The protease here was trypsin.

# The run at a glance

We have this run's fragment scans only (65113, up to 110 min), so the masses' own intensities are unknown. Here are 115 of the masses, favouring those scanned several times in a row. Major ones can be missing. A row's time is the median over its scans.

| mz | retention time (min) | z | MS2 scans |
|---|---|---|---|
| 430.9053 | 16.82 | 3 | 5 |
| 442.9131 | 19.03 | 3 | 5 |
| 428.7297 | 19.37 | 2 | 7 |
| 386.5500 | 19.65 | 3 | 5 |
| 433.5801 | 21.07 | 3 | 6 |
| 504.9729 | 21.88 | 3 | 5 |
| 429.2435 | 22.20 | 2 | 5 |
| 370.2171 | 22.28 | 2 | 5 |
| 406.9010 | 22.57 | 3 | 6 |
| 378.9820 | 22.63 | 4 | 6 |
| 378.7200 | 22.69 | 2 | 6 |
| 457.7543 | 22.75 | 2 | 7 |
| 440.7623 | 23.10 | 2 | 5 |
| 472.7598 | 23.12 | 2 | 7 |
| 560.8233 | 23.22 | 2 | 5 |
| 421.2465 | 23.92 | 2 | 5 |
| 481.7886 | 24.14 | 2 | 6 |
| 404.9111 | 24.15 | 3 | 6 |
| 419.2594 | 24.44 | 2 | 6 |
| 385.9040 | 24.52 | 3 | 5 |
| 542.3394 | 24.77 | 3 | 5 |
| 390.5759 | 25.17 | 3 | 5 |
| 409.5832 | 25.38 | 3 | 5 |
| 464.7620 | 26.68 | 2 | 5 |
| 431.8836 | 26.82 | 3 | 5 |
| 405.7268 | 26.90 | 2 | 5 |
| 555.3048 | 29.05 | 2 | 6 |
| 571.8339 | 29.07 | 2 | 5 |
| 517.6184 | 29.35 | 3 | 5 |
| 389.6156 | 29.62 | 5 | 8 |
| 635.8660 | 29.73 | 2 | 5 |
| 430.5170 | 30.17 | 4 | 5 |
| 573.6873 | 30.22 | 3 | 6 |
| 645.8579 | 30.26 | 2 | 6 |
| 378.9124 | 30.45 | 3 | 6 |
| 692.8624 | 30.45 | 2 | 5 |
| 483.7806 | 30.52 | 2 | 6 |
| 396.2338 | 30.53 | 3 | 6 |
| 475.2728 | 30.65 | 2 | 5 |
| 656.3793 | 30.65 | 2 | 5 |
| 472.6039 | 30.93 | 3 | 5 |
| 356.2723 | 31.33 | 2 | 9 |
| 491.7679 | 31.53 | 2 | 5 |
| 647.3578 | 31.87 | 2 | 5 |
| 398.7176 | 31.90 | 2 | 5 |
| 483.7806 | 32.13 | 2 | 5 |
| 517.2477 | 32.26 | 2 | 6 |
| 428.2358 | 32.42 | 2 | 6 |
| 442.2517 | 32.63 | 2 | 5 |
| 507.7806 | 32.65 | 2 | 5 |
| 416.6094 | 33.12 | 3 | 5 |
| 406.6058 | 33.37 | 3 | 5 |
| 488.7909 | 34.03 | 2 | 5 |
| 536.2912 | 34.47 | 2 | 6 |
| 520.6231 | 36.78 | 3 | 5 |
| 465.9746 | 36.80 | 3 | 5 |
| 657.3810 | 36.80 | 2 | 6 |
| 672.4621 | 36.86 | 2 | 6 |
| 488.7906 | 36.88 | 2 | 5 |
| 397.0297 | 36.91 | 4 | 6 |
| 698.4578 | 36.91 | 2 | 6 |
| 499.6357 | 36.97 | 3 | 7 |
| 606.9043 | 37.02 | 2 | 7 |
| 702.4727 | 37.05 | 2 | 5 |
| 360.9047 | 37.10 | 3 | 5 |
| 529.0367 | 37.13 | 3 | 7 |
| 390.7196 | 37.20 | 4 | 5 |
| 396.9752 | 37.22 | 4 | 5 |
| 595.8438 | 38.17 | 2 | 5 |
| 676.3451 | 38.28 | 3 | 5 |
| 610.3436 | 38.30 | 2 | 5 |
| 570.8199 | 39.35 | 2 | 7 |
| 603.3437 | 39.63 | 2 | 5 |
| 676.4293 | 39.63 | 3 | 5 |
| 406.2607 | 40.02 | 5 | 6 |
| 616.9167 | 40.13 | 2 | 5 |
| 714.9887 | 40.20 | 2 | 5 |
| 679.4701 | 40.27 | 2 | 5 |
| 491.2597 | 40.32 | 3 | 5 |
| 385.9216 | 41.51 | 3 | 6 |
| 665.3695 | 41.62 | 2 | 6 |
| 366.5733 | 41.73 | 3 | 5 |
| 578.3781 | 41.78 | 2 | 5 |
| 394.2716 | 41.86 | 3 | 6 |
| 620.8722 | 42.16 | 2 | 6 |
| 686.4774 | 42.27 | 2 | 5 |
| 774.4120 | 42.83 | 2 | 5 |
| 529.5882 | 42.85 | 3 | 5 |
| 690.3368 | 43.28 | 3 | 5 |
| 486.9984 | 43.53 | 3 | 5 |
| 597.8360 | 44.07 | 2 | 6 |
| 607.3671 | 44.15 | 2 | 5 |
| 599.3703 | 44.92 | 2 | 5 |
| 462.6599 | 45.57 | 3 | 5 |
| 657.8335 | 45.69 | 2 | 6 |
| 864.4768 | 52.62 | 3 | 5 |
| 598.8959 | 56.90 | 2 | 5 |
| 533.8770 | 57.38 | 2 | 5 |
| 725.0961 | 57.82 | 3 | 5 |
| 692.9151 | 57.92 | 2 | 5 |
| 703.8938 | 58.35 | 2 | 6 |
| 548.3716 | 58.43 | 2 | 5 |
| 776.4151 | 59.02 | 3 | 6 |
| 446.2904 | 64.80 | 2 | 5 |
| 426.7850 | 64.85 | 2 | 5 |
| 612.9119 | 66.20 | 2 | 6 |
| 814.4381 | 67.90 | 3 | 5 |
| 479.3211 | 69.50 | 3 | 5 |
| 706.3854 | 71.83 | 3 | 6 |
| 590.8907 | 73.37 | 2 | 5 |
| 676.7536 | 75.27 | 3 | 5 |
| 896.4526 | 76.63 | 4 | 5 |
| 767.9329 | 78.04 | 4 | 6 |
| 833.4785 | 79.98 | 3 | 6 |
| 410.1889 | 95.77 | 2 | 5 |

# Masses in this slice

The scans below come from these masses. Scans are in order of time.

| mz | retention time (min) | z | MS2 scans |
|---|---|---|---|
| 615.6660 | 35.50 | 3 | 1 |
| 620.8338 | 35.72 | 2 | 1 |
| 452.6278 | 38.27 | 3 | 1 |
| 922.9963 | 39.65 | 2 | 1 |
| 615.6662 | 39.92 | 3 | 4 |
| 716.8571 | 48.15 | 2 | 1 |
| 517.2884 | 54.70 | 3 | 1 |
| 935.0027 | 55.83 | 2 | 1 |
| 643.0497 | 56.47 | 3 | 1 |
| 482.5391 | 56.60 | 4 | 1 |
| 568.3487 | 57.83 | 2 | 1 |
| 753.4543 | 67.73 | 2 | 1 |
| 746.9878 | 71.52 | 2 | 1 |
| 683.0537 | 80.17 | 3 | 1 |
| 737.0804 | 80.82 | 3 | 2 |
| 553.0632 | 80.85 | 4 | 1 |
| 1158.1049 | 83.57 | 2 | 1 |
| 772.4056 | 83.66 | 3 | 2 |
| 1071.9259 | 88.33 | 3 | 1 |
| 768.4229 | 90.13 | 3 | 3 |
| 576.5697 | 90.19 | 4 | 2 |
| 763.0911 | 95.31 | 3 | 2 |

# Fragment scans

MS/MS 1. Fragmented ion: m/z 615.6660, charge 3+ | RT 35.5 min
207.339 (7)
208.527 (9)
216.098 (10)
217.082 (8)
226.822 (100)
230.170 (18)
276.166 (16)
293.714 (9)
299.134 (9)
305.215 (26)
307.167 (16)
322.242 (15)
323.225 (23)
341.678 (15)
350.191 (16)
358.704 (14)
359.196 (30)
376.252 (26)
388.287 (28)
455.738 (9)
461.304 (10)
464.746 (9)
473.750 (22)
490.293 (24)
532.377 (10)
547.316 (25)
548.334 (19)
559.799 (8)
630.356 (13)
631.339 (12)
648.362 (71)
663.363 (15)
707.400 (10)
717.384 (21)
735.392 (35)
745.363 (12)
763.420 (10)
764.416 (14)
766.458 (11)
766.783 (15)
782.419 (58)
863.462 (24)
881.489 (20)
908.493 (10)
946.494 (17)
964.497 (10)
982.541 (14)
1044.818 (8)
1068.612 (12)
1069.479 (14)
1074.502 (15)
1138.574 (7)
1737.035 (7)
ID: (tmtpro)-ANGTSQTVK(tmtpro)DN(deam)T
Assignment confidence: 90%
Assignments: 217.082 = y2-H2O | 305.215 = intact tag | 376.252 = b1 | 490.293 = b2 | 547.316 = b3 | 630.356 = b4-H2O | 631.339 = b4-NH3 | 648.362 = b4 | 663.363 = internal-K(tmtpro)DN(deam) | 707.400 = a5 | 717.384 = b5-H2O | 735.392 = b5 | 764.416 = y4-H2O | 782.419 = y4 | 863.462 = b6 | 881.489 = y5 | 946.494 = b7-H2O | 964.497 = b7 | 982.541 = y6

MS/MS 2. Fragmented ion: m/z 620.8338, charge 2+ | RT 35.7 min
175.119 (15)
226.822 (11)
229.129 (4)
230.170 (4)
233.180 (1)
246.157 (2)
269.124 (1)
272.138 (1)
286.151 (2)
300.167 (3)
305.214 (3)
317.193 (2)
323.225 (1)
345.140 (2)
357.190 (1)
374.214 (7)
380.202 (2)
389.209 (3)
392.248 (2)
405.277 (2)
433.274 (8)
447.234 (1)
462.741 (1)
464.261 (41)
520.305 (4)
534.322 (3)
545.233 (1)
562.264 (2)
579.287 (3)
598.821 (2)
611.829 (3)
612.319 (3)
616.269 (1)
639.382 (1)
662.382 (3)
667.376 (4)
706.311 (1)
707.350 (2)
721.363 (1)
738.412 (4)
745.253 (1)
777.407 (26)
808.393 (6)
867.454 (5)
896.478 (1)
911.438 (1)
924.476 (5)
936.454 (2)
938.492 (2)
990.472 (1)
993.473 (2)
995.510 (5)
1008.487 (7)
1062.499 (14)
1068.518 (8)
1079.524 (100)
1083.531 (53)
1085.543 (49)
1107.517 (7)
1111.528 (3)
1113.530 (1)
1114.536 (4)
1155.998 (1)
ID: (tmtpro)-QTQDFAAR
Assignment confidence: 99%
Assignments: 175.119 = y1 | 229.129 = y2-NH3 | 246.157 = y2 | 300.167 = y3-NH3 | 305.214 = intact tag | 317.193 = y3 | 345.140 = internal-TQD | 405.277 = a1 | 433.274 = b1 | 447.234 = y4-NH3 | 464.261 = y4 | 534.322 = b2 | 562.264 = y5-NH3 | 579.287 = y5 | 611.829 = prec-H2O^2 | 612.319 = prec-NH3^2 | 662.382 = b3 | 707.350 = y6 | 777.407 = b4 | 808.393 = y7 | 896.478 = a5 | 924.476 = b5 | 995.510 = b6

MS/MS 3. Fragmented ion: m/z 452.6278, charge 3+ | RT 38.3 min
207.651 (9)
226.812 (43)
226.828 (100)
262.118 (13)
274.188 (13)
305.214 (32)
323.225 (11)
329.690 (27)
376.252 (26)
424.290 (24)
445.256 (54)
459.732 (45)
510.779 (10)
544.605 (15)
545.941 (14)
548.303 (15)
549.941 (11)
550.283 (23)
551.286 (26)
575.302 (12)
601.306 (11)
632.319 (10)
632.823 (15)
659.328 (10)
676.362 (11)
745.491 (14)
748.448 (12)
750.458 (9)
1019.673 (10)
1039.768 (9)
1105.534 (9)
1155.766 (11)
ID: no reliable match

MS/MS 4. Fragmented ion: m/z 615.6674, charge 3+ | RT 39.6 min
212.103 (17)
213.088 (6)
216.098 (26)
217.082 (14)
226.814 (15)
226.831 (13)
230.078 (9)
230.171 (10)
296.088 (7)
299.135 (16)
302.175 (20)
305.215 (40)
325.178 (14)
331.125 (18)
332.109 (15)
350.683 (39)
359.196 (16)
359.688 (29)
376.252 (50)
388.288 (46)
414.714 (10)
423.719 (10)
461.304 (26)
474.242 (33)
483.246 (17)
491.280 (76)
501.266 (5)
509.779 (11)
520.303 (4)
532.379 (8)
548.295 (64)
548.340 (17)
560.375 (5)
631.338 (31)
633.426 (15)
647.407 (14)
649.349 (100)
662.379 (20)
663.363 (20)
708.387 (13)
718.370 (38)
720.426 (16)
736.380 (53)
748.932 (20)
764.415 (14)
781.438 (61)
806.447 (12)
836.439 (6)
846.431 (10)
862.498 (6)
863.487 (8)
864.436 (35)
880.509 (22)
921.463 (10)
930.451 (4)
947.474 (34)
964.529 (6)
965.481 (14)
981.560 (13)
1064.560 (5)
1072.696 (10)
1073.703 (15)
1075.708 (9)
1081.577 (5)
ID: (tmtpro)-AN(deam)GTSQTVK(tmtpro)DNT
Assignment confidence: 99%
Assignments: 216.098 = y2-H2O | 217.082 = y2-NH3 | 230.078 = internal-DN | 305.215 = intact tag | 331.125 = y3-H2O | 332.109 = y3-NH3 | 376.252 = b1 | 491.280 = b2 | 520.303 = a3 | 532.379 = internal-VK(tmtpro) | 548.295 = b3 | 548.340 = internal-K(tmtpro)D | 631.338 = b4-H2O | 633.426 = internal-TVK(tmtpro) | 647.407 = internal-VK(tmtpro)D | 649.349 = b4 | 662.379 = internal-K(tmtpro)DN | 708.387 = a5 | 718.370 = b5-H2O | 736.380 = b5 | 748.932 = b9^2 | 764.415 = y4-NH3 | 781.438 = y4 | 806.447 = b10^2 | 836.439 = a6 | 846.431 = b6-H2O | 862.498 = y5-H2O | 863.487 = y5-NH3 | 864.436 = b6 | 880.509 = y5 | 947.474 = b7-H2O | 964.529 = y6-NH3 | 965.481 = b7 | 981.560 = y6 | 1064.560 = b8

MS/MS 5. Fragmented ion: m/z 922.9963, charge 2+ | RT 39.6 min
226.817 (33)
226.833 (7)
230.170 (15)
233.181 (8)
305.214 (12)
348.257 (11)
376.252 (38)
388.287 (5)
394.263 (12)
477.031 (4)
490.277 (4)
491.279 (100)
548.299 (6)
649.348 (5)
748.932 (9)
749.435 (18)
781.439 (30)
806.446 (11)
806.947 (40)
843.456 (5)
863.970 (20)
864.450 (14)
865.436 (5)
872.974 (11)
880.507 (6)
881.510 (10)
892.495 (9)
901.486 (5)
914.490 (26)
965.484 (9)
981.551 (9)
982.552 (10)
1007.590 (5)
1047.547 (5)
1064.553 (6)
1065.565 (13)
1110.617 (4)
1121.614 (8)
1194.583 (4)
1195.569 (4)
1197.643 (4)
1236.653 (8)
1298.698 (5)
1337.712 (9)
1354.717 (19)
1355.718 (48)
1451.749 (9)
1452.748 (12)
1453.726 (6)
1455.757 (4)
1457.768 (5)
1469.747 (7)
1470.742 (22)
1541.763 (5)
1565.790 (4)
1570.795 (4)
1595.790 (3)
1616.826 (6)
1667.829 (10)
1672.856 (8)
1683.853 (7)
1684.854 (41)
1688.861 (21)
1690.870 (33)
Same neutral mass as scan 4, at another charge and at about the same time. The peaks in common include that scan's b4, b7, b8, b9^2, b10^2, y4, y5 and y6.
ID: (tmtpro)-AN(deam)GTSQTVK(tmtpro)DNT
Assignment confidence: 99%
Assignments: 305.214 = intact tag | 348.257 = a1 | 376.252 = b1 | 491.279 = b2 | 548.299 = b3 | 649.348 = b4 | 748.932 = b9^2 | 781.439 = y4 | 806.446 = b10^2 | 880.507 = y5 | 914.490 = prec-NH3^2 | 965.484 = b7 | 981.551 = y6 | 982.552 = y6+i | 1064.553 = b8 | 1354.717 = y10 | 1469.747 = y11

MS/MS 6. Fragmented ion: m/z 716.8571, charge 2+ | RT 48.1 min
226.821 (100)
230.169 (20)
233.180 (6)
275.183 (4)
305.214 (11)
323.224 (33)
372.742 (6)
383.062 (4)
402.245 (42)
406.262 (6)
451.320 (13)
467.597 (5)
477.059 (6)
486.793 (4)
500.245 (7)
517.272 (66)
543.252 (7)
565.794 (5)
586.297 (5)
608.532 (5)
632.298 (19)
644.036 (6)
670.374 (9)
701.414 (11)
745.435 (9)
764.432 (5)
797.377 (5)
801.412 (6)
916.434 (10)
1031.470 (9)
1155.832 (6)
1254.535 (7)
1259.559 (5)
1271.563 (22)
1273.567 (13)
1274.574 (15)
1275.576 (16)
ID: (tmtpro)-TYTMN(deam)DLNR
Assignment confidence: 99%
Assignments: 305.214 = intact tag | 402.245 = y3 | 406.262 = b1 | 500.245 = y4-NH3 | 517.272 = y4 | 632.298 = y5 | 670.374 = b3 | 801.412 = b4 | 916.434 = b5 | 1031.470 = b6

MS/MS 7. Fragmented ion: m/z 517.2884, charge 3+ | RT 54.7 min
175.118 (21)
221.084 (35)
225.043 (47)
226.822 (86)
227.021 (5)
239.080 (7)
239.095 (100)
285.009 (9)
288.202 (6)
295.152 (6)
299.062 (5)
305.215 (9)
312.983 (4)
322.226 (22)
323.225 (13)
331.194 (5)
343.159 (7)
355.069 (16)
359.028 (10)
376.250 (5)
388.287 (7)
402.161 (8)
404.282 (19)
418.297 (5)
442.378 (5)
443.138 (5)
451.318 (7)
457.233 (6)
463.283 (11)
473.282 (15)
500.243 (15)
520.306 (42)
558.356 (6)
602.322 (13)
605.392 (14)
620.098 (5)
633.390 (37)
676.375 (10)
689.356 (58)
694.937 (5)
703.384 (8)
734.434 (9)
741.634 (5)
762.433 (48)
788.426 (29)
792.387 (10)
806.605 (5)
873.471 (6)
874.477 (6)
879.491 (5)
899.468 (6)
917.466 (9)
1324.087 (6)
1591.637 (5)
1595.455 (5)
ID: (tmtpro)-ASGLEVSENAIR
Assignment confidence: 99%
Assignments: 175.118 = y1 | 288.202 = y2 | 305.215 = intact tag | 376.250 = b1 | 402.161 = internal-SENA | 463.283 = b2 | 473.282 = y4 | 520.306 = b3 | 602.322 = y5 | 605.392 = a4 | 633.390 = b4 | 689.356 = y6 | 734.434 = a5 | 762.433 = b5 | 788.426 = y7 | 917.466 = y8

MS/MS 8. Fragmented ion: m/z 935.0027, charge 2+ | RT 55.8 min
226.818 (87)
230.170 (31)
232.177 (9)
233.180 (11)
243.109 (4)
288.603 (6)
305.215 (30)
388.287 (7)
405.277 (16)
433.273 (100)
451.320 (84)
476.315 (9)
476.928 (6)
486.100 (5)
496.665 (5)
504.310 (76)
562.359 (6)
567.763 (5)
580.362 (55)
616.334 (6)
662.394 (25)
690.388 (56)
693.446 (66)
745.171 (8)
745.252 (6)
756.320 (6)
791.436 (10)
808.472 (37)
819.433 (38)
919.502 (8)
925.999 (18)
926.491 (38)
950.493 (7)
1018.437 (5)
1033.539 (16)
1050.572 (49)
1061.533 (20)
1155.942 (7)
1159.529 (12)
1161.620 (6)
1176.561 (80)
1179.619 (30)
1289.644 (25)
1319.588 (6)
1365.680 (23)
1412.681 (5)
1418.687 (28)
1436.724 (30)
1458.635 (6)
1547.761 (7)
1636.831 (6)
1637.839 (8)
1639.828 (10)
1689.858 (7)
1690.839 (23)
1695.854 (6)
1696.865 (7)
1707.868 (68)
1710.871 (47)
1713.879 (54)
ID: (tmtpro)-QAWENQDIEK(tmtpro)
Assignment confidence: 99%
Assignments: 243.109 = internal-NQ | 305.215 = intact tag | 405.277 = a1 | 433.273 = b1 | 451.320 = y1 | 476.315 = a2 | 504.310 = b2 | 580.362 = y2 | 662.394 = a3 | 690.388 = b3 | 693.446 = y3 | 791.436 = a4 | 808.472 = y4 | 819.433 = b4 | 919.502 = y5-NH3 | 925.999 = prec-H2O^2 | 926.491 = prec-NH3^2 | 1033.539 = y6-NH3 | 1050.572 = y6 | 1061.533 = b6 | 1159.529 = b7-NH3 | 1176.561 = b7 | 1179.619 = y7 | 1289.644 = b8 | 1418.687 = b9 | 1436.724 = y9

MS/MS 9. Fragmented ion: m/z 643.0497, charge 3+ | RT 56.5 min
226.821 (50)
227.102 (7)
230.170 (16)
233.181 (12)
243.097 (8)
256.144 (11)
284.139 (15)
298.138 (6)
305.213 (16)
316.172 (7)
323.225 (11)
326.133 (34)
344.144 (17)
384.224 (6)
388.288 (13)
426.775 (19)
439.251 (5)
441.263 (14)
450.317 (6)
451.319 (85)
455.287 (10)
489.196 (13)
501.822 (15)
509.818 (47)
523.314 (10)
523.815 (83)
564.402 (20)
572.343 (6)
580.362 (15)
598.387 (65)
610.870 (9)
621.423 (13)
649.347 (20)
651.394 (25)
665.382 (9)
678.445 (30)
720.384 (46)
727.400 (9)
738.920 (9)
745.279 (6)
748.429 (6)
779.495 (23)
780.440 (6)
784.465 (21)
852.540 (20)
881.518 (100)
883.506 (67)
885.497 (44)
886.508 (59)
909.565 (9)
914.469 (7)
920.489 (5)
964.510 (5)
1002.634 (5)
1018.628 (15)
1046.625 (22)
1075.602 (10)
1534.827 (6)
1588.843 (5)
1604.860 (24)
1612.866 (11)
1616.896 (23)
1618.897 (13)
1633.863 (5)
ID: (tmtpro)-K(tmtpro)DGHPWFK(tmtpro)
Assignment confidence: 99%
Assignments: 305.213 = intact tag | 384.224 = y3-NH3^2 | 426.775 = b2^2 | 441.263 = y4^2 | 451.319 = y1 | 455.287 = b3^2 | 523.815 = b4^2 | 572.343 = b5^2 | 598.387 = y2 | 665.382 = b6^2 | 738.920 = b7^2 | 784.465 = y3 | 852.540 = b2 | 881.518 = y4 | 909.565 = b3 | 1018.628 = a4 | 1046.625 = b4 | 1075.602 = y6
Probably co-isolated: (tmtpro)-NTEAPFSPEAEK(tmtpro) (3+), giving 580.362 = y2 | 649.347 = b3 | 651.394 = y3 | 720.384 = b4 | 780.440 = y4 | 964.510 = b6

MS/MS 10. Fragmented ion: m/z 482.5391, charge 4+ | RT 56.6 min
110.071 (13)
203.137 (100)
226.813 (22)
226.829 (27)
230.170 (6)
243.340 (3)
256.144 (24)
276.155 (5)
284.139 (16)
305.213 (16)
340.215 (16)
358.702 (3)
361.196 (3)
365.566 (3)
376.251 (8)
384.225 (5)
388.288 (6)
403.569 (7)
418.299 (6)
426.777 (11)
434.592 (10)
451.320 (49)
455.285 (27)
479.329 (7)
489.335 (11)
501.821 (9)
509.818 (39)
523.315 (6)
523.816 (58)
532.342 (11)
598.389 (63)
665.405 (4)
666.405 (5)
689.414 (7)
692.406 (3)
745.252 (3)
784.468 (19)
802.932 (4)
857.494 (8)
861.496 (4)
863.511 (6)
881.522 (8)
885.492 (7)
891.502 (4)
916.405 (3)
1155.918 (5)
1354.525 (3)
Same neutral mass as scan 9, in a different charge state and at about the same time. Recurring here: scan 9's b2^2, b3^2, b4^2, y1, y2, y3 and y4.
ID: (tmtpro)-K(tmtpro)DGHPWFK(tmtpro)
Assignment confidence: 99%
Assignments: 110.071 = imm H | 305.213 = intact tag | 384.225 = y3-NH3^2 | 426.777 = b2^2 | 451.320 = y1 | 455.285 = b3^2 | 523.816 = b4^2 | 598.389 = y2 | 784.468 = y3 | 863.511 = y4-H2O | 881.522 = y4

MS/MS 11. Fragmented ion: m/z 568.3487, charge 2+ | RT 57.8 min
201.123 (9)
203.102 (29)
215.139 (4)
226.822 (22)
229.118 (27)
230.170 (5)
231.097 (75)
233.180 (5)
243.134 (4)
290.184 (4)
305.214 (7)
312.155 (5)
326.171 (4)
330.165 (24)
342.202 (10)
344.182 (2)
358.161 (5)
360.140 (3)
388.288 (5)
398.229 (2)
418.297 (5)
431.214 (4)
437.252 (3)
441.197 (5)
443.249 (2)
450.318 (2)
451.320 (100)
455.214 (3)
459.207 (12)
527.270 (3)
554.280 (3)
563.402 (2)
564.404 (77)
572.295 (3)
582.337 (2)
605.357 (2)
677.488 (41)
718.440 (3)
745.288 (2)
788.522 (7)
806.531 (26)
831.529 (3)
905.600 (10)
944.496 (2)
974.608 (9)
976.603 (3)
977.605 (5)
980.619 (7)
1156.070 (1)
ID: TEVELLK(tmtpro)
Assignment confidence: 99%
Assignments: 201.123 = internal-EV-CO | 203.102 = a2 | 215.139 = internal-EL-CO | 229.118 = internal-EV | 231.097 = b2 | 243.134 = internal-EL | 305.214 = intact tag | 312.155 = b3-H2O | 330.165 = b3 | 342.202 = internal-VEL | 358.161 = internal-EVE | 431.214 = a4 | 441.197 = b4-H2O | 451.320 = y1 | 459.207 = b4 | 554.280 = b5-H2O | 564.404 = y2 | 572.295 = b5 | 677.488 = y3 | 788.522 = y4-H2O | 806.531 = y4 | 905.600 = y5

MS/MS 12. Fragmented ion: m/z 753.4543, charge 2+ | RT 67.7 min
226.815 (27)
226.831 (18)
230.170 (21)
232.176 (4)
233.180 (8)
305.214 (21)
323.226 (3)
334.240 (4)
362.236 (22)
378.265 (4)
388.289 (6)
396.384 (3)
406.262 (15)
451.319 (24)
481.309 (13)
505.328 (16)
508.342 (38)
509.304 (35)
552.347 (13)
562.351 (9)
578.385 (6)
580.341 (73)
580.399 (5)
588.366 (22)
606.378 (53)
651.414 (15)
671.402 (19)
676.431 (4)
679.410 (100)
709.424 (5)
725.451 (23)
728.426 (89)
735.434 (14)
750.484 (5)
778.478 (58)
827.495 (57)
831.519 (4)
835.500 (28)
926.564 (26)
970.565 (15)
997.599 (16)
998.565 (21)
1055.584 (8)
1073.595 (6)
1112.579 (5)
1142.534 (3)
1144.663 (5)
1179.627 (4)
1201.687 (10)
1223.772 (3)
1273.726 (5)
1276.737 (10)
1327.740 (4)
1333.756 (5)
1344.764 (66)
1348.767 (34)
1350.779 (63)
ID: (tmtpro)-GFAVVGYGK(tmtpro)
Assignment confidence: 99%
Assignments: 305.214 = intact tag | 334.240 = a1 | 362.236 = b1 | 451.319 = y1 | 481.309 = a2 | 508.342 = y2 | 509.304 = b2 | 552.347 = a3 | 580.341 = b3 | 651.414 = a4 | 671.402 = y3 | 679.410 = b4 | 728.426 = y4 | 750.484 = a5 | 778.478 = b5 | 827.495 = y5 | 835.500 = b6 | 926.564 = y6 | 970.565 = a7 | 997.599 = y7 | 998.565 = b7 | 1055.584 = b8 | 1144.663 = y8

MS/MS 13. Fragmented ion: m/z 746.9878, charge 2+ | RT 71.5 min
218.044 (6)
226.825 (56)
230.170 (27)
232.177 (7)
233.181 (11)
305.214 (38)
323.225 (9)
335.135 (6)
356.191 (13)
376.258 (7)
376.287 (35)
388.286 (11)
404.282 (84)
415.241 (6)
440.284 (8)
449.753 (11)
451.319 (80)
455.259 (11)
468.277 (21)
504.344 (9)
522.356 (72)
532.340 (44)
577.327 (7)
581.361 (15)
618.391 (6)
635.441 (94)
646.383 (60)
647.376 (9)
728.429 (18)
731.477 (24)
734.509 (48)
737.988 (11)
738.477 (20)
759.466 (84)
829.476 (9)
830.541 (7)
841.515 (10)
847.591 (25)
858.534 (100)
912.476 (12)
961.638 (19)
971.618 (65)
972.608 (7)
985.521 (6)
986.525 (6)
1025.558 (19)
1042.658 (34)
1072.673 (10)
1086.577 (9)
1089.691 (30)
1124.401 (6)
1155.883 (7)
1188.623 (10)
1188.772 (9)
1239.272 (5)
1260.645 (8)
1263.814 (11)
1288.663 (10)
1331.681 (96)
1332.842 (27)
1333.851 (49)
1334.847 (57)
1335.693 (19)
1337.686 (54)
ID: (tmtpro)-VQNLVLAK(tmtpro)
Assignment confidence: 99%
Assignments: 305.214 = intact tag | 356.191 = internal-QNL | 376.287 = a1 | 404.282 = b1 | 440.284 = internal-NLVL | 451.319 = y1 | 455.259 = internal-QNLV | 504.344 = a2 | 522.356 = y2 | 532.340 = b2 | 618.391 = a3 | 635.441 = y3 | 646.383 = b3 | 731.477 = a4 | 734.509 = y4 | 737.988 = prec-H2O^2 | 738.477 = prec-NH3^2 | 759.466 = b4 | 830.541 = a5 | 841.515 = b5-NH3 | 847.591 = y5 | 858.534 = b5 | 961.638 = y6 | 971.618 = b6 | 1042.658 = b7 | 1072.673 = y7-NH3 | 1089.691 = y7

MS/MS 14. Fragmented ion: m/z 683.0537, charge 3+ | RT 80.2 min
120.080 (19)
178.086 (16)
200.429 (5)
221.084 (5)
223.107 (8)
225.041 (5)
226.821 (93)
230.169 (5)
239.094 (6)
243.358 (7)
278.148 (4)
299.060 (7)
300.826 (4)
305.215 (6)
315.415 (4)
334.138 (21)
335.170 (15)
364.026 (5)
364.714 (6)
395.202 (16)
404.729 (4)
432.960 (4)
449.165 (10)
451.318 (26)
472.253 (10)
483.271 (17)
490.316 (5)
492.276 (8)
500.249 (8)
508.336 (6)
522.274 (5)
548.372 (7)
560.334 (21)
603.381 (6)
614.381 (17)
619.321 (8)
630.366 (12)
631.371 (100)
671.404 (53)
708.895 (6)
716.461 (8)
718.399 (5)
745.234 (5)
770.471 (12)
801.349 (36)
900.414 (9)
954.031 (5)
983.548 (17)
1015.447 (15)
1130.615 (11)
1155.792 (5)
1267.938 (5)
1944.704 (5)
ID: (tmtpro)-PSAAPPTGFFVGYK(tmtpro)
Assignment confidence: 99%
Assignments: 120.080 = imm F | 305.215 = intact tag | 451.318 = y1 | 500.249 = internal-PPTGF | 560.334 = b3 | 603.381 = a4 | 614.381 = y2 | 631.371 = b4 | 671.404 = y3 | 708.895 = y10^2 | 770.471 = y4 | 983.548 = b8 | 1130.615 = b9

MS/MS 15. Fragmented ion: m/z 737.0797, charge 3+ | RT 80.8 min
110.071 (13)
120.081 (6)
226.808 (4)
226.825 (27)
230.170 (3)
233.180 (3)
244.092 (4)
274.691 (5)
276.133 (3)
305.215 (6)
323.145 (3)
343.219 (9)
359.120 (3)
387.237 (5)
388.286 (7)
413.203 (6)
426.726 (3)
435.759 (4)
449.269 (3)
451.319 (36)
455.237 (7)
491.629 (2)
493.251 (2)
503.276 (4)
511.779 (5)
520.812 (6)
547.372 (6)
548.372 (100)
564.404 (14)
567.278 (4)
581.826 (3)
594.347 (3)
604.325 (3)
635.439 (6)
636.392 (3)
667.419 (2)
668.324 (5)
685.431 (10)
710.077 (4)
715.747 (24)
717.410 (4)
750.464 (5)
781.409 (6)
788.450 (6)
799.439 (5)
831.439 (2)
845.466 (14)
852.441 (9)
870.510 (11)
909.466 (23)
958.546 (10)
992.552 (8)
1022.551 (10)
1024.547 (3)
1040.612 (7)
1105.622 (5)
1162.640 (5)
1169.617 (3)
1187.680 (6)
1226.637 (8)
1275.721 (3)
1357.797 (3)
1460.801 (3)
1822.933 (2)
ID: (tmtpro)-M(ox)DTLAGIFGIGQHPK(tmtpro)
Assignment confidence: 99%
Assignments: 110.071 = imm H | 120.081 = imm F | 274.691 = y2^2 | 305.215 = intact tag | 323.145 = internal-GQH | 343.219 = y3^2 | 435.759 = y5^2 | 451.319 = y1 | 503.276 = b2-CH4SO | 520.812 = y7^2 | 548.372 = y2 | 567.278 = b2 | 594.347 = y8^2 | 604.325 = b3-CH4SO | 667.419 = y3-H2O | 668.324 = b3 | 685.431 = y3 | 715.747 = prec-CH4SO^3 | 717.410 = b4-CH4SO | 781.409 = b4 | 788.450 = b5-CH4SO | 831.439 = b13^2 | 845.466 = b6-CH4SO | 852.441 = b5 | 870.510 = y5 | 909.466 = b6 | 958.546 = b7-CH4SO | 1022.551 = b7 | 1040.612 = y7 | 1105.622 = b8-CH4SO | 1162.640 = b9-CH4SO | 1169.617 = b8 | 1187.680 = y8 | 1226.637 = b9 | 1275.721 = b10-CH4SO | 1357.797 = y10 | 1460.801 = b12-CH4SO

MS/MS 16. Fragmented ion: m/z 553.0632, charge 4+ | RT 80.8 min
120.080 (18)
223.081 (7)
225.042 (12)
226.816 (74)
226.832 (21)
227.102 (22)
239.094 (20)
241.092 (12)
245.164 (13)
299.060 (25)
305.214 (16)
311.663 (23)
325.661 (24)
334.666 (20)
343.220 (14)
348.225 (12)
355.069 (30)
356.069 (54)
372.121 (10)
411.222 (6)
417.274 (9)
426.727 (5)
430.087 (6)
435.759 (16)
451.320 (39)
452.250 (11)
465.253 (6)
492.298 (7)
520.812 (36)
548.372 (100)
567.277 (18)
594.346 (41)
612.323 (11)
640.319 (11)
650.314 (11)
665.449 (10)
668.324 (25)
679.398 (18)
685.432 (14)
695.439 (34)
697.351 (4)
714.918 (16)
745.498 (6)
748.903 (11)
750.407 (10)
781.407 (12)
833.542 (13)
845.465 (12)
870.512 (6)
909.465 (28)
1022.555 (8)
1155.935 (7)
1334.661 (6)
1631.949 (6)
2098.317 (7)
The same neutral mass as scan 15, in a different charge state and at about the same time. Shared peaks include that scan's y1, y2, y3, y3^2, y5, y5^2, y7^2 and y8^2.
ID: (tmtpro)-M(ox)DTLAGIFGIGQHPK(tmtpro)
Assignment confidence: 99%
Assignments: 120.080 = imm F | 305.214 = intact tag | 343.220 = y3^2 | 435.759 = y5^2 | 451.320 = y1 | 452.250 = b1 | 492.298 = y6^2 | 520.812 = y7^2 | 548.372 = y2 | 567.277 = b2 | 594.346 = y8^2 | 650.314 = b3-H2O | 668.324 = b3 | 679.398 = y10^2 | 685.432 = y3 | 714.918 = y11^2 | 781.407 = b4 | 845.465 = b6-CH4SO | 870.512 = y5 | 909.465 = b6 | 1022.555 = b7

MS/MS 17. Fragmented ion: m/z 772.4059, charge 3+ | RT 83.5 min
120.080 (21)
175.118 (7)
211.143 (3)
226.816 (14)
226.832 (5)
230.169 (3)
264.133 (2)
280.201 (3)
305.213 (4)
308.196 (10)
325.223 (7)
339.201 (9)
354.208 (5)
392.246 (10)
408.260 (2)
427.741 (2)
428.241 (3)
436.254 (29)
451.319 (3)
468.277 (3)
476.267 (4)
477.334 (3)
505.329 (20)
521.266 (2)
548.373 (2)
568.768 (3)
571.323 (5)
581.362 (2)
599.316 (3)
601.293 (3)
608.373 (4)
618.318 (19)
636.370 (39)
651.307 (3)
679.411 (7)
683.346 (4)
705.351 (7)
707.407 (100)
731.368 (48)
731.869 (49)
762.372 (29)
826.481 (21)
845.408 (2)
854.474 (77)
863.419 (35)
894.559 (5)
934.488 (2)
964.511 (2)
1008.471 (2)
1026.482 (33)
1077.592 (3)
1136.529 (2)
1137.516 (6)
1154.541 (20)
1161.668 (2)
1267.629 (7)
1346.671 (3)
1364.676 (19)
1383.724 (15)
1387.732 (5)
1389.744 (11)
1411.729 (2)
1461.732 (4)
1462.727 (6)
ID: (tmtpro)-SLMAFPPLQYTGSPSTASR
Assignment confidence: 99%
Assignments: 120.080 = imm F | 175.118 = y1 | 211.143 = internal-PL | 305.213 = intact tag | 308.196 = internal-PPL | 339.201 = internal-PLQ | 392.246 = b1 | 436.254 = internal-PPLQ | 477.334 = a2 | 505.329 = b2 | 521.266 = y5 | 568.768 = y11-H2O^2 | 599.316 = internal-PPLQY | 601.293 = y6-NH3 | 608.373 = a3 | 618.318 = y6 | 636.370 = b3 | 679.411 = a4 | 705.351 = y7 | 707.407 = b4 | 731.368 = y14^2 | 731.869 = y14^2+i | 762.372 = y8 | 826.481 = a5 | 845.408 = y9-H2O | 854.474 = b5 | 863.419 = y9 | 1008.471 = y10-H2O | 1026.482 = y10 | 1136.529 = y11-H2O | 1137.516 = y11-NH3 | 1154.541 = y11 | 1161.668 = b8 | 1267.629 = y12 | 1346.671 = y13-H2O | 1364.676 = y13 | 1461.732 = y14 | 1462.727 = y14+i
Probably co-isolated: (tmtpro)-YLSLLPYTDR (2+), giving 581.362 = b2 | 651.307 = y5 | 894.559 = b5 | 964.511 = y8 | 1077.592 = y9

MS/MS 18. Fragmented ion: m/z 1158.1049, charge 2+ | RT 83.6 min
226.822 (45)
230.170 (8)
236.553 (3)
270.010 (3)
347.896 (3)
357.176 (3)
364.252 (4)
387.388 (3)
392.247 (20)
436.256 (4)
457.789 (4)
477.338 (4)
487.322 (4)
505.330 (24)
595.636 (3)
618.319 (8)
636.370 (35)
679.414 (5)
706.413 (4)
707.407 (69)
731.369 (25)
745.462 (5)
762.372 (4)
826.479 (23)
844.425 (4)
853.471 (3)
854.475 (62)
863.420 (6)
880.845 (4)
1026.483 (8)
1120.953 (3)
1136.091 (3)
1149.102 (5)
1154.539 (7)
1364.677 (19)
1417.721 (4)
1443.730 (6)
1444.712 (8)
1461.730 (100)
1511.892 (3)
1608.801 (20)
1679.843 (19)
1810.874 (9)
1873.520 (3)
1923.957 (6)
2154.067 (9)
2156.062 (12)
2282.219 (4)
The same neutral mass as scan 17, in a different charge state and at about the same time. Shared peaks include that scan's y6, y8, y9, y10, y11, y13, y14 and y14^2.
ID: (tmtpro)-SLMAFPPLQYTGSPSTASR
Assignment confidence: 99%
Assignments: 357.176 = internal-PSTA | 364.252 = a1 | 392.247 = b1 | 436.256 = internal-PPLQ | 477.338 = a2 | 487.322 = b2-H2O | 505.330 = b2 | 618.319 = y6 | 636.370 = b3 | 679.414 = a4 | 707.407 = b4 | 731.369 = y14^2 | 762.372 = y8 | 826.479 = a5 | 854.475 = b5 | 863.420 = y9 | 1026.483 = y10 | 1149.102 = prec-H2O^2 | 1154.539 = y11 | 1364.677 = y13 | 1443.730 = y14-H2O | 1444.712 = y14-NH3 | 1461.730 = y14 | 1608.801 = y15 | 1679.843 = y16 | 1810.874 = y17 | 1923.957 = y18

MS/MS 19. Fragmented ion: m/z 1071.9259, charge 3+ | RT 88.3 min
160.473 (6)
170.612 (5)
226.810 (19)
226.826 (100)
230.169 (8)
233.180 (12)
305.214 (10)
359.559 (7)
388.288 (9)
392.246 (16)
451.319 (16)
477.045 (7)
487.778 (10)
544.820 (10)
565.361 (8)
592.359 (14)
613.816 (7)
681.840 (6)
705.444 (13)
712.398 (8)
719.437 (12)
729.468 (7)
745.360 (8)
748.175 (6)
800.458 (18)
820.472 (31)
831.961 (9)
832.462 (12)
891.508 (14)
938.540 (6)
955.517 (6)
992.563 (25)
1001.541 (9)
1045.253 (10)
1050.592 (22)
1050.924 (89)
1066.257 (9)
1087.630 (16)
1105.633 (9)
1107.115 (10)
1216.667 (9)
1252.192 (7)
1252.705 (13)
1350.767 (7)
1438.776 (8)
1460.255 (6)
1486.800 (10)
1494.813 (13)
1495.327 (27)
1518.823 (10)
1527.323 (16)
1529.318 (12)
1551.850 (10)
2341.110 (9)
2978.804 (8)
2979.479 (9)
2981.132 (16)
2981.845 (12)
ID: (tmtpro)-SSILDATIFLADK(tmtpro)NDFAAM(ox)NK(tmtpro)
Assignment confidence: 99%
Assignments: 305.214 = intact tag | 392.246 = b1 | 451.319 = y1 | 565.361 = y2 | 592.359 = b3 | 705.444 = b4 | 712.398 = y3 | 719.437 = y4-CH4SO | 820.472 = b5 | 831.961 = y9^2 | 832.462 = y9^2+i | 891.508 = b6 | 992.563 = b7 | 1001.541 = y6 | 1050.592 = prec-CH4SO^3 | 1066.257 = prec-NH3^3 | 1087.630 = b8-H2O | 1105.633 = b8 | 1107.115 = b15^2 | 1252.705 = b9 | 1551.850 = b12

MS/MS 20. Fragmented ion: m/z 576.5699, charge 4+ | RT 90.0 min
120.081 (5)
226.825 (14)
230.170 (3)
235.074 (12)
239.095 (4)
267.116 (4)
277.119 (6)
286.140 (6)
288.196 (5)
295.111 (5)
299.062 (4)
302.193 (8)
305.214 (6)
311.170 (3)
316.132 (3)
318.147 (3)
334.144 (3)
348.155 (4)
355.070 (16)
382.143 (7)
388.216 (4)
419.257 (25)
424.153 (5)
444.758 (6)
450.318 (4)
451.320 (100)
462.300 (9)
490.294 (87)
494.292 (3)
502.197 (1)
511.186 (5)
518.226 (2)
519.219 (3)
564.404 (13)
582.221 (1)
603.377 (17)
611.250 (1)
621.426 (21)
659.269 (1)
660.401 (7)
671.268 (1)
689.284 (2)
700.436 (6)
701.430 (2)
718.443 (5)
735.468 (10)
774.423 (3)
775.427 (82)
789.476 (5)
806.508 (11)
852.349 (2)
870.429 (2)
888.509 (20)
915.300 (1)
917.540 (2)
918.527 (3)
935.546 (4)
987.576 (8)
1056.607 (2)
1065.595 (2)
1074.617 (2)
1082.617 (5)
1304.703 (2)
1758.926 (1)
ID: (tmtpro)-NAIGDIVSM(ox)FEANGLK(tmtpro)
Assignment confidence: 99%
Assignments: 120.081 = imm F | 235.074 = internal-SM(ox) | 267.116 = internal-M(ox)F-CO | 277.119 = internal-FE | 286.140 = internal-IGD | 295.111 = internal-M(ox)F | 305.214 = intact tag | 316.132 = internal-VSM(ox)-H2O | 334.144 = internal-VSM(ox) | 348.155 = internal-FEA | 382.143 = internal-SM(ox)F | 419.257 = b1 | 424.153 = internal-M(ox)FE | 451.320 = y1 | 462.300 = a2 | 490.294 = b2 | 511.186 = internal-SM(ox)FE | 564.404 = y2 | 603.377 = b3 | 621.426 = y3 | 660.401 = b4 | 718.443 = y4-NH3 | 735.468 = y4 | 775.427 = b5 | 789.476 = y5-NH3 | 806.508 = y5 | 888.509 = b6 | 917.540 = y6-H2O | 918.527 = y6-NH3 | 935.546 = y6 | 987.576 = b7 | 1056.607 = b8-H2O | 1065.595 = y7-NH3 | 1074.617 = b8 | 1082.617 = y7

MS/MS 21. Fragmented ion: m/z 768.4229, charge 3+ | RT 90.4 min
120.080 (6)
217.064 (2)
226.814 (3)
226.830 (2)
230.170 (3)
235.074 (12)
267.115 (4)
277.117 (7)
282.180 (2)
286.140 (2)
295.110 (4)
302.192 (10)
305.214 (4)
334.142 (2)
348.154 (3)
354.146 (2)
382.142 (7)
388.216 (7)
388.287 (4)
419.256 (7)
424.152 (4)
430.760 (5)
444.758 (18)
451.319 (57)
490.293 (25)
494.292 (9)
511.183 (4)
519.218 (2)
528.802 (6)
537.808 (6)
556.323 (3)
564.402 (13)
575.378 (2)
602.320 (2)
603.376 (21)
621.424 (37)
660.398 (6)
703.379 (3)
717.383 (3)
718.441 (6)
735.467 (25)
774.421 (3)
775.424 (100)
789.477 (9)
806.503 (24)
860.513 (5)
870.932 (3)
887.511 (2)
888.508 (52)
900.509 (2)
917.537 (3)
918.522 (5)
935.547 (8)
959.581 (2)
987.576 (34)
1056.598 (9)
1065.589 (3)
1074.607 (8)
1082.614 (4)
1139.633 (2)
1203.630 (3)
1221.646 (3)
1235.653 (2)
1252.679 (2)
Same neutral mass as scan 20, in a different charge state and at about the same time. Shared peaks include that scan's b8, y1, y2, y3, y4, y5, y6 and y7.
ID: (tmtpro)-NAIGDIVSM(ox)FEANGLK(tmtpro)
Assignment confidence: 99%
Assignments: 120.080 = imm F | 217.064 = internal-SM(ox)-H2O | 235.074 = internal-SM(ox) | 267.115 = internal-M(ox)F-CO | 277.117 = internal-FE | 286.140 = internal-IGD | 295.110 = internal-M(ox)F | 305.214 = intact tag | 334.142 = internal-VSM(ox) | 348.154 = internal-FEA | 382.142 = internal-SM(ox)F | 419.256 = b1 | 424.152 = internal-M(ox)FE | 451.319 = y1 | 490.293 = b2 | 511.183 = internal-SM(ox)FE | 564.402 = y2 | 575.378 = a3 | 603.376 = b3 | 621.424 = y3 | 660.398 = b4 | 718.441 = y4-NH3 | 735.467 = y4 | 775.424 = b5 | 789.477 = y5-NH3 | 806.503 = y5 | 860.513 = a6 | 888.508 = b6 | 917.537 = y6-H2O | 918.522 = y6-NH3 | 935.547 = y6 | 959.581 = a7 | 987.576 = b7 | 1056.598 = b8-H2O | 1065.589 = y7-NH3 | 1074.607 = b8 | 1082.614 = y7 | 1203.630 = b9-H2O | 1221.646 = b9 | 1252.679 = y9-CH4SO

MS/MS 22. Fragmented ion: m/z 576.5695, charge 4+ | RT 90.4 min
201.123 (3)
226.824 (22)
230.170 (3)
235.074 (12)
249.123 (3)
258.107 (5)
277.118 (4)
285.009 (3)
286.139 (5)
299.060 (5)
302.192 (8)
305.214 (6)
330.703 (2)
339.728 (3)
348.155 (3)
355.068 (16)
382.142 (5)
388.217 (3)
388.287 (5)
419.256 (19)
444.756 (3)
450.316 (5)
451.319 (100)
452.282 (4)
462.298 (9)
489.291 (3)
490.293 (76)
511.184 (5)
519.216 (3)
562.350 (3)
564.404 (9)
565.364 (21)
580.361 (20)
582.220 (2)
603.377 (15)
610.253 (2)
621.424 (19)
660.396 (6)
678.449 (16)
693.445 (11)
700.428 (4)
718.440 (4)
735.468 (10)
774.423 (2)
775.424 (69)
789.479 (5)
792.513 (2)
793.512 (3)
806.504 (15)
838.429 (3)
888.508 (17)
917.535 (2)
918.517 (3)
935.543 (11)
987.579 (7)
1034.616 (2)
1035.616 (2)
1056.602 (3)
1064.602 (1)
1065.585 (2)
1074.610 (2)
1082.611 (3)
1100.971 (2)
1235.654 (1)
Same precursor as scan 20 and at about the same time. Recurring here: scan 20's b8, y1, y2, y3, y4, y5, y6 and y7.
ID: (tmtpro)-NAIGDIVSM(ox)FEANGLK(tmtpro)
Assignment confidence: 99%
Assignments: 235.074 = internal-SM(ox) | 249.123 = internal-FE-CO | 277.118 = internal-FE | 286.139 = internal-IGD | 305.214 = intact tag | 348.155 = internal-FEA | 382.142 = internal-SM(ox)F | 419.256 = b1 | 451.319 = y1 | 462.298 = a2 | 490.293 = b2 | 511.184 = internal-SM(ox)FE | 564.404 = y2 | 603.377 = b3 | 621.424 = y3 | 660.396 = b4 | 718.440 = y4-NH3 | 735.468 = y4 | 775.424 = b5 | 789.479 = y5-NH3 | 806.504 = y5 | 888.508 = b6 | 917.535 = y6-H2O | 918.517 = y6-NH3 | 935.543 = y6 | 987.579 = b7 | 1056.602 = b8-H2O | 1064.602 = y7-H2O | 1065.585 = y7-NH3 | 1074.610 = b8 | 1082.611 = y7

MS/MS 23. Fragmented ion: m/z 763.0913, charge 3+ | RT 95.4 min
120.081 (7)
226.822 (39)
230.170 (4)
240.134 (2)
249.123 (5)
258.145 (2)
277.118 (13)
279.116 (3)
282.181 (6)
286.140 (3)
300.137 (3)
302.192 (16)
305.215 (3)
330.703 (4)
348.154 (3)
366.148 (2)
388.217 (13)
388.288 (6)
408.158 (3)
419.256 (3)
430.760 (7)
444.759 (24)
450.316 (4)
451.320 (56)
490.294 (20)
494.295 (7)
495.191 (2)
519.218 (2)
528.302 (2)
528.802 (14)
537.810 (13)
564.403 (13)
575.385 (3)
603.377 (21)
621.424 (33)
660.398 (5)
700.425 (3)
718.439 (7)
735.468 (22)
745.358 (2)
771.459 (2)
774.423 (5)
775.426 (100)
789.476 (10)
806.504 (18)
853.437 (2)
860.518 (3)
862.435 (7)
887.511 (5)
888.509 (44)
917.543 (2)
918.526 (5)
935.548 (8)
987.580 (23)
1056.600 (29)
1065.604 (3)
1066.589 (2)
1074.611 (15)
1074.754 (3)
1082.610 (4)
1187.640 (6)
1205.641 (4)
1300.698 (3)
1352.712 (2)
Relative to scan 21, this peptide measures about 15.99 Da lighter. The peaks in common include that scan's b8, y1, y2, y3, y4, y5, y6 and y7. Moved by the same mass: scan 21's b9 to 1205.641.
ID: (tmtpro)-NAIGDIVSMFEANGLK(tmtpro)
Assignment confidence: 99%
Assignments: 120.081 = imm F | 249.123 = internal-FE-CO | 277.118 = internal-FE | 279.116 = internal-MF | 286.140 = internal-IGD | 305.215 = intact tag | 348.154 = internal-FEA | 366.148 = internal-SMF | 408.158 = internal-MFE | 419.256 = b1 | 451.320 = y1 | 490.294 = b2 | 495.191 = internal-SMFE | 564.403 = y2 | 575.385 = a3 | 603.377 = b3 | 621.424 = y3 | 660.398 = b4 | 718.439 = y4-NH3 | 735.468 = y4 | 775.426 = b5 | 789.476 = y5-NH3 | 806.504 = y5 | 860.518 = a6 | 888.509 = b6 | 917.543 = y6-H2O | 918.526 = y6-NH3 | 935.548 = y6 | 987.580 = b7 | 1056.600 = b8-H2O | 1074.611 = b8 | 1082.610 = y7 | 1187.640 = b9-H2O | 1205.641 = b9 | 1300.698 = y9 | 1352.712 = b10

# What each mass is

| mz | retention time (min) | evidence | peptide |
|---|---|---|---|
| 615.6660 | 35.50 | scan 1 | (tmtpro)-ANGTSQTVK(tmtpro)DN(deam)T |
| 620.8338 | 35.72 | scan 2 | (tmtpro)-QTQDFAAR |
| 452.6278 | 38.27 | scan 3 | not assigned |
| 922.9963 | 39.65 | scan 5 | (tmtpro)-AN(deam)GTSQTVK(tmtpro)DNT |
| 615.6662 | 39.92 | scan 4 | (tmtpro)-AN(deam)GTSQTVK(tmtpro)DNT |
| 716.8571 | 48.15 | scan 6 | (tmtpro)-TYTMN(deam)DLNR |
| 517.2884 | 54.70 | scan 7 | (tmtpro)-ASGLEVSENAIR |
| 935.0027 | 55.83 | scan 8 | (tmtpro)-QAWENQDIEK(tmtpro) |
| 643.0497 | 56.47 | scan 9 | (tmtpro)-K(tmtpro)DGHPWFK(tmtpro) |
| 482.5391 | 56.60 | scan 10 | (tmtpro)-K(tmtpro)DGHPWFK(tmtpro) |
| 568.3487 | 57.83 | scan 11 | TEVELLK(tmtpro) |
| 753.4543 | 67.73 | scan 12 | (tmtpro)-GFAVVGYGK(tmtpro) |
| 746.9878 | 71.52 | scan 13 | (tmtpro)-VQNLVLAK(tmtpro) |
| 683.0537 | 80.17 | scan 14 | (tmtpro)-PSAAPPTGFFVGYK(tmtpro) |
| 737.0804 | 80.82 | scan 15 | (tmtpro)-M(ox)DTLAGIFGIGQHPK(tmtpro) |
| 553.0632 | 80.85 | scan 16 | (tmtpro)-M(ox)DTLAGIFGIGQHPK(tmtpro) |
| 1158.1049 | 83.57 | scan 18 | (tmtpro)-SLMAFPPLQYTGSPSTASR |
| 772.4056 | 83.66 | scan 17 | (tmtpro)-SLMAFPPLQYTGSPSTASR |
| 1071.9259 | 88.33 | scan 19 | (tmtpro)-SSILDATIFLADK(tmtpro)NDFAAM(ox)NK(tmtpro) |
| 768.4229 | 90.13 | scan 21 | (tmtpro)-NAIGDIVSM(ox)FEANGLK(tmtpro) |
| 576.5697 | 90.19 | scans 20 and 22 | (tmtpro)-NAIGDIVSM(ox)FEANGLK(tmtpro) |
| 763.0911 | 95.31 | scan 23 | (tmtpro)-NAIGDIVSMFEANGLK(tmtpro) |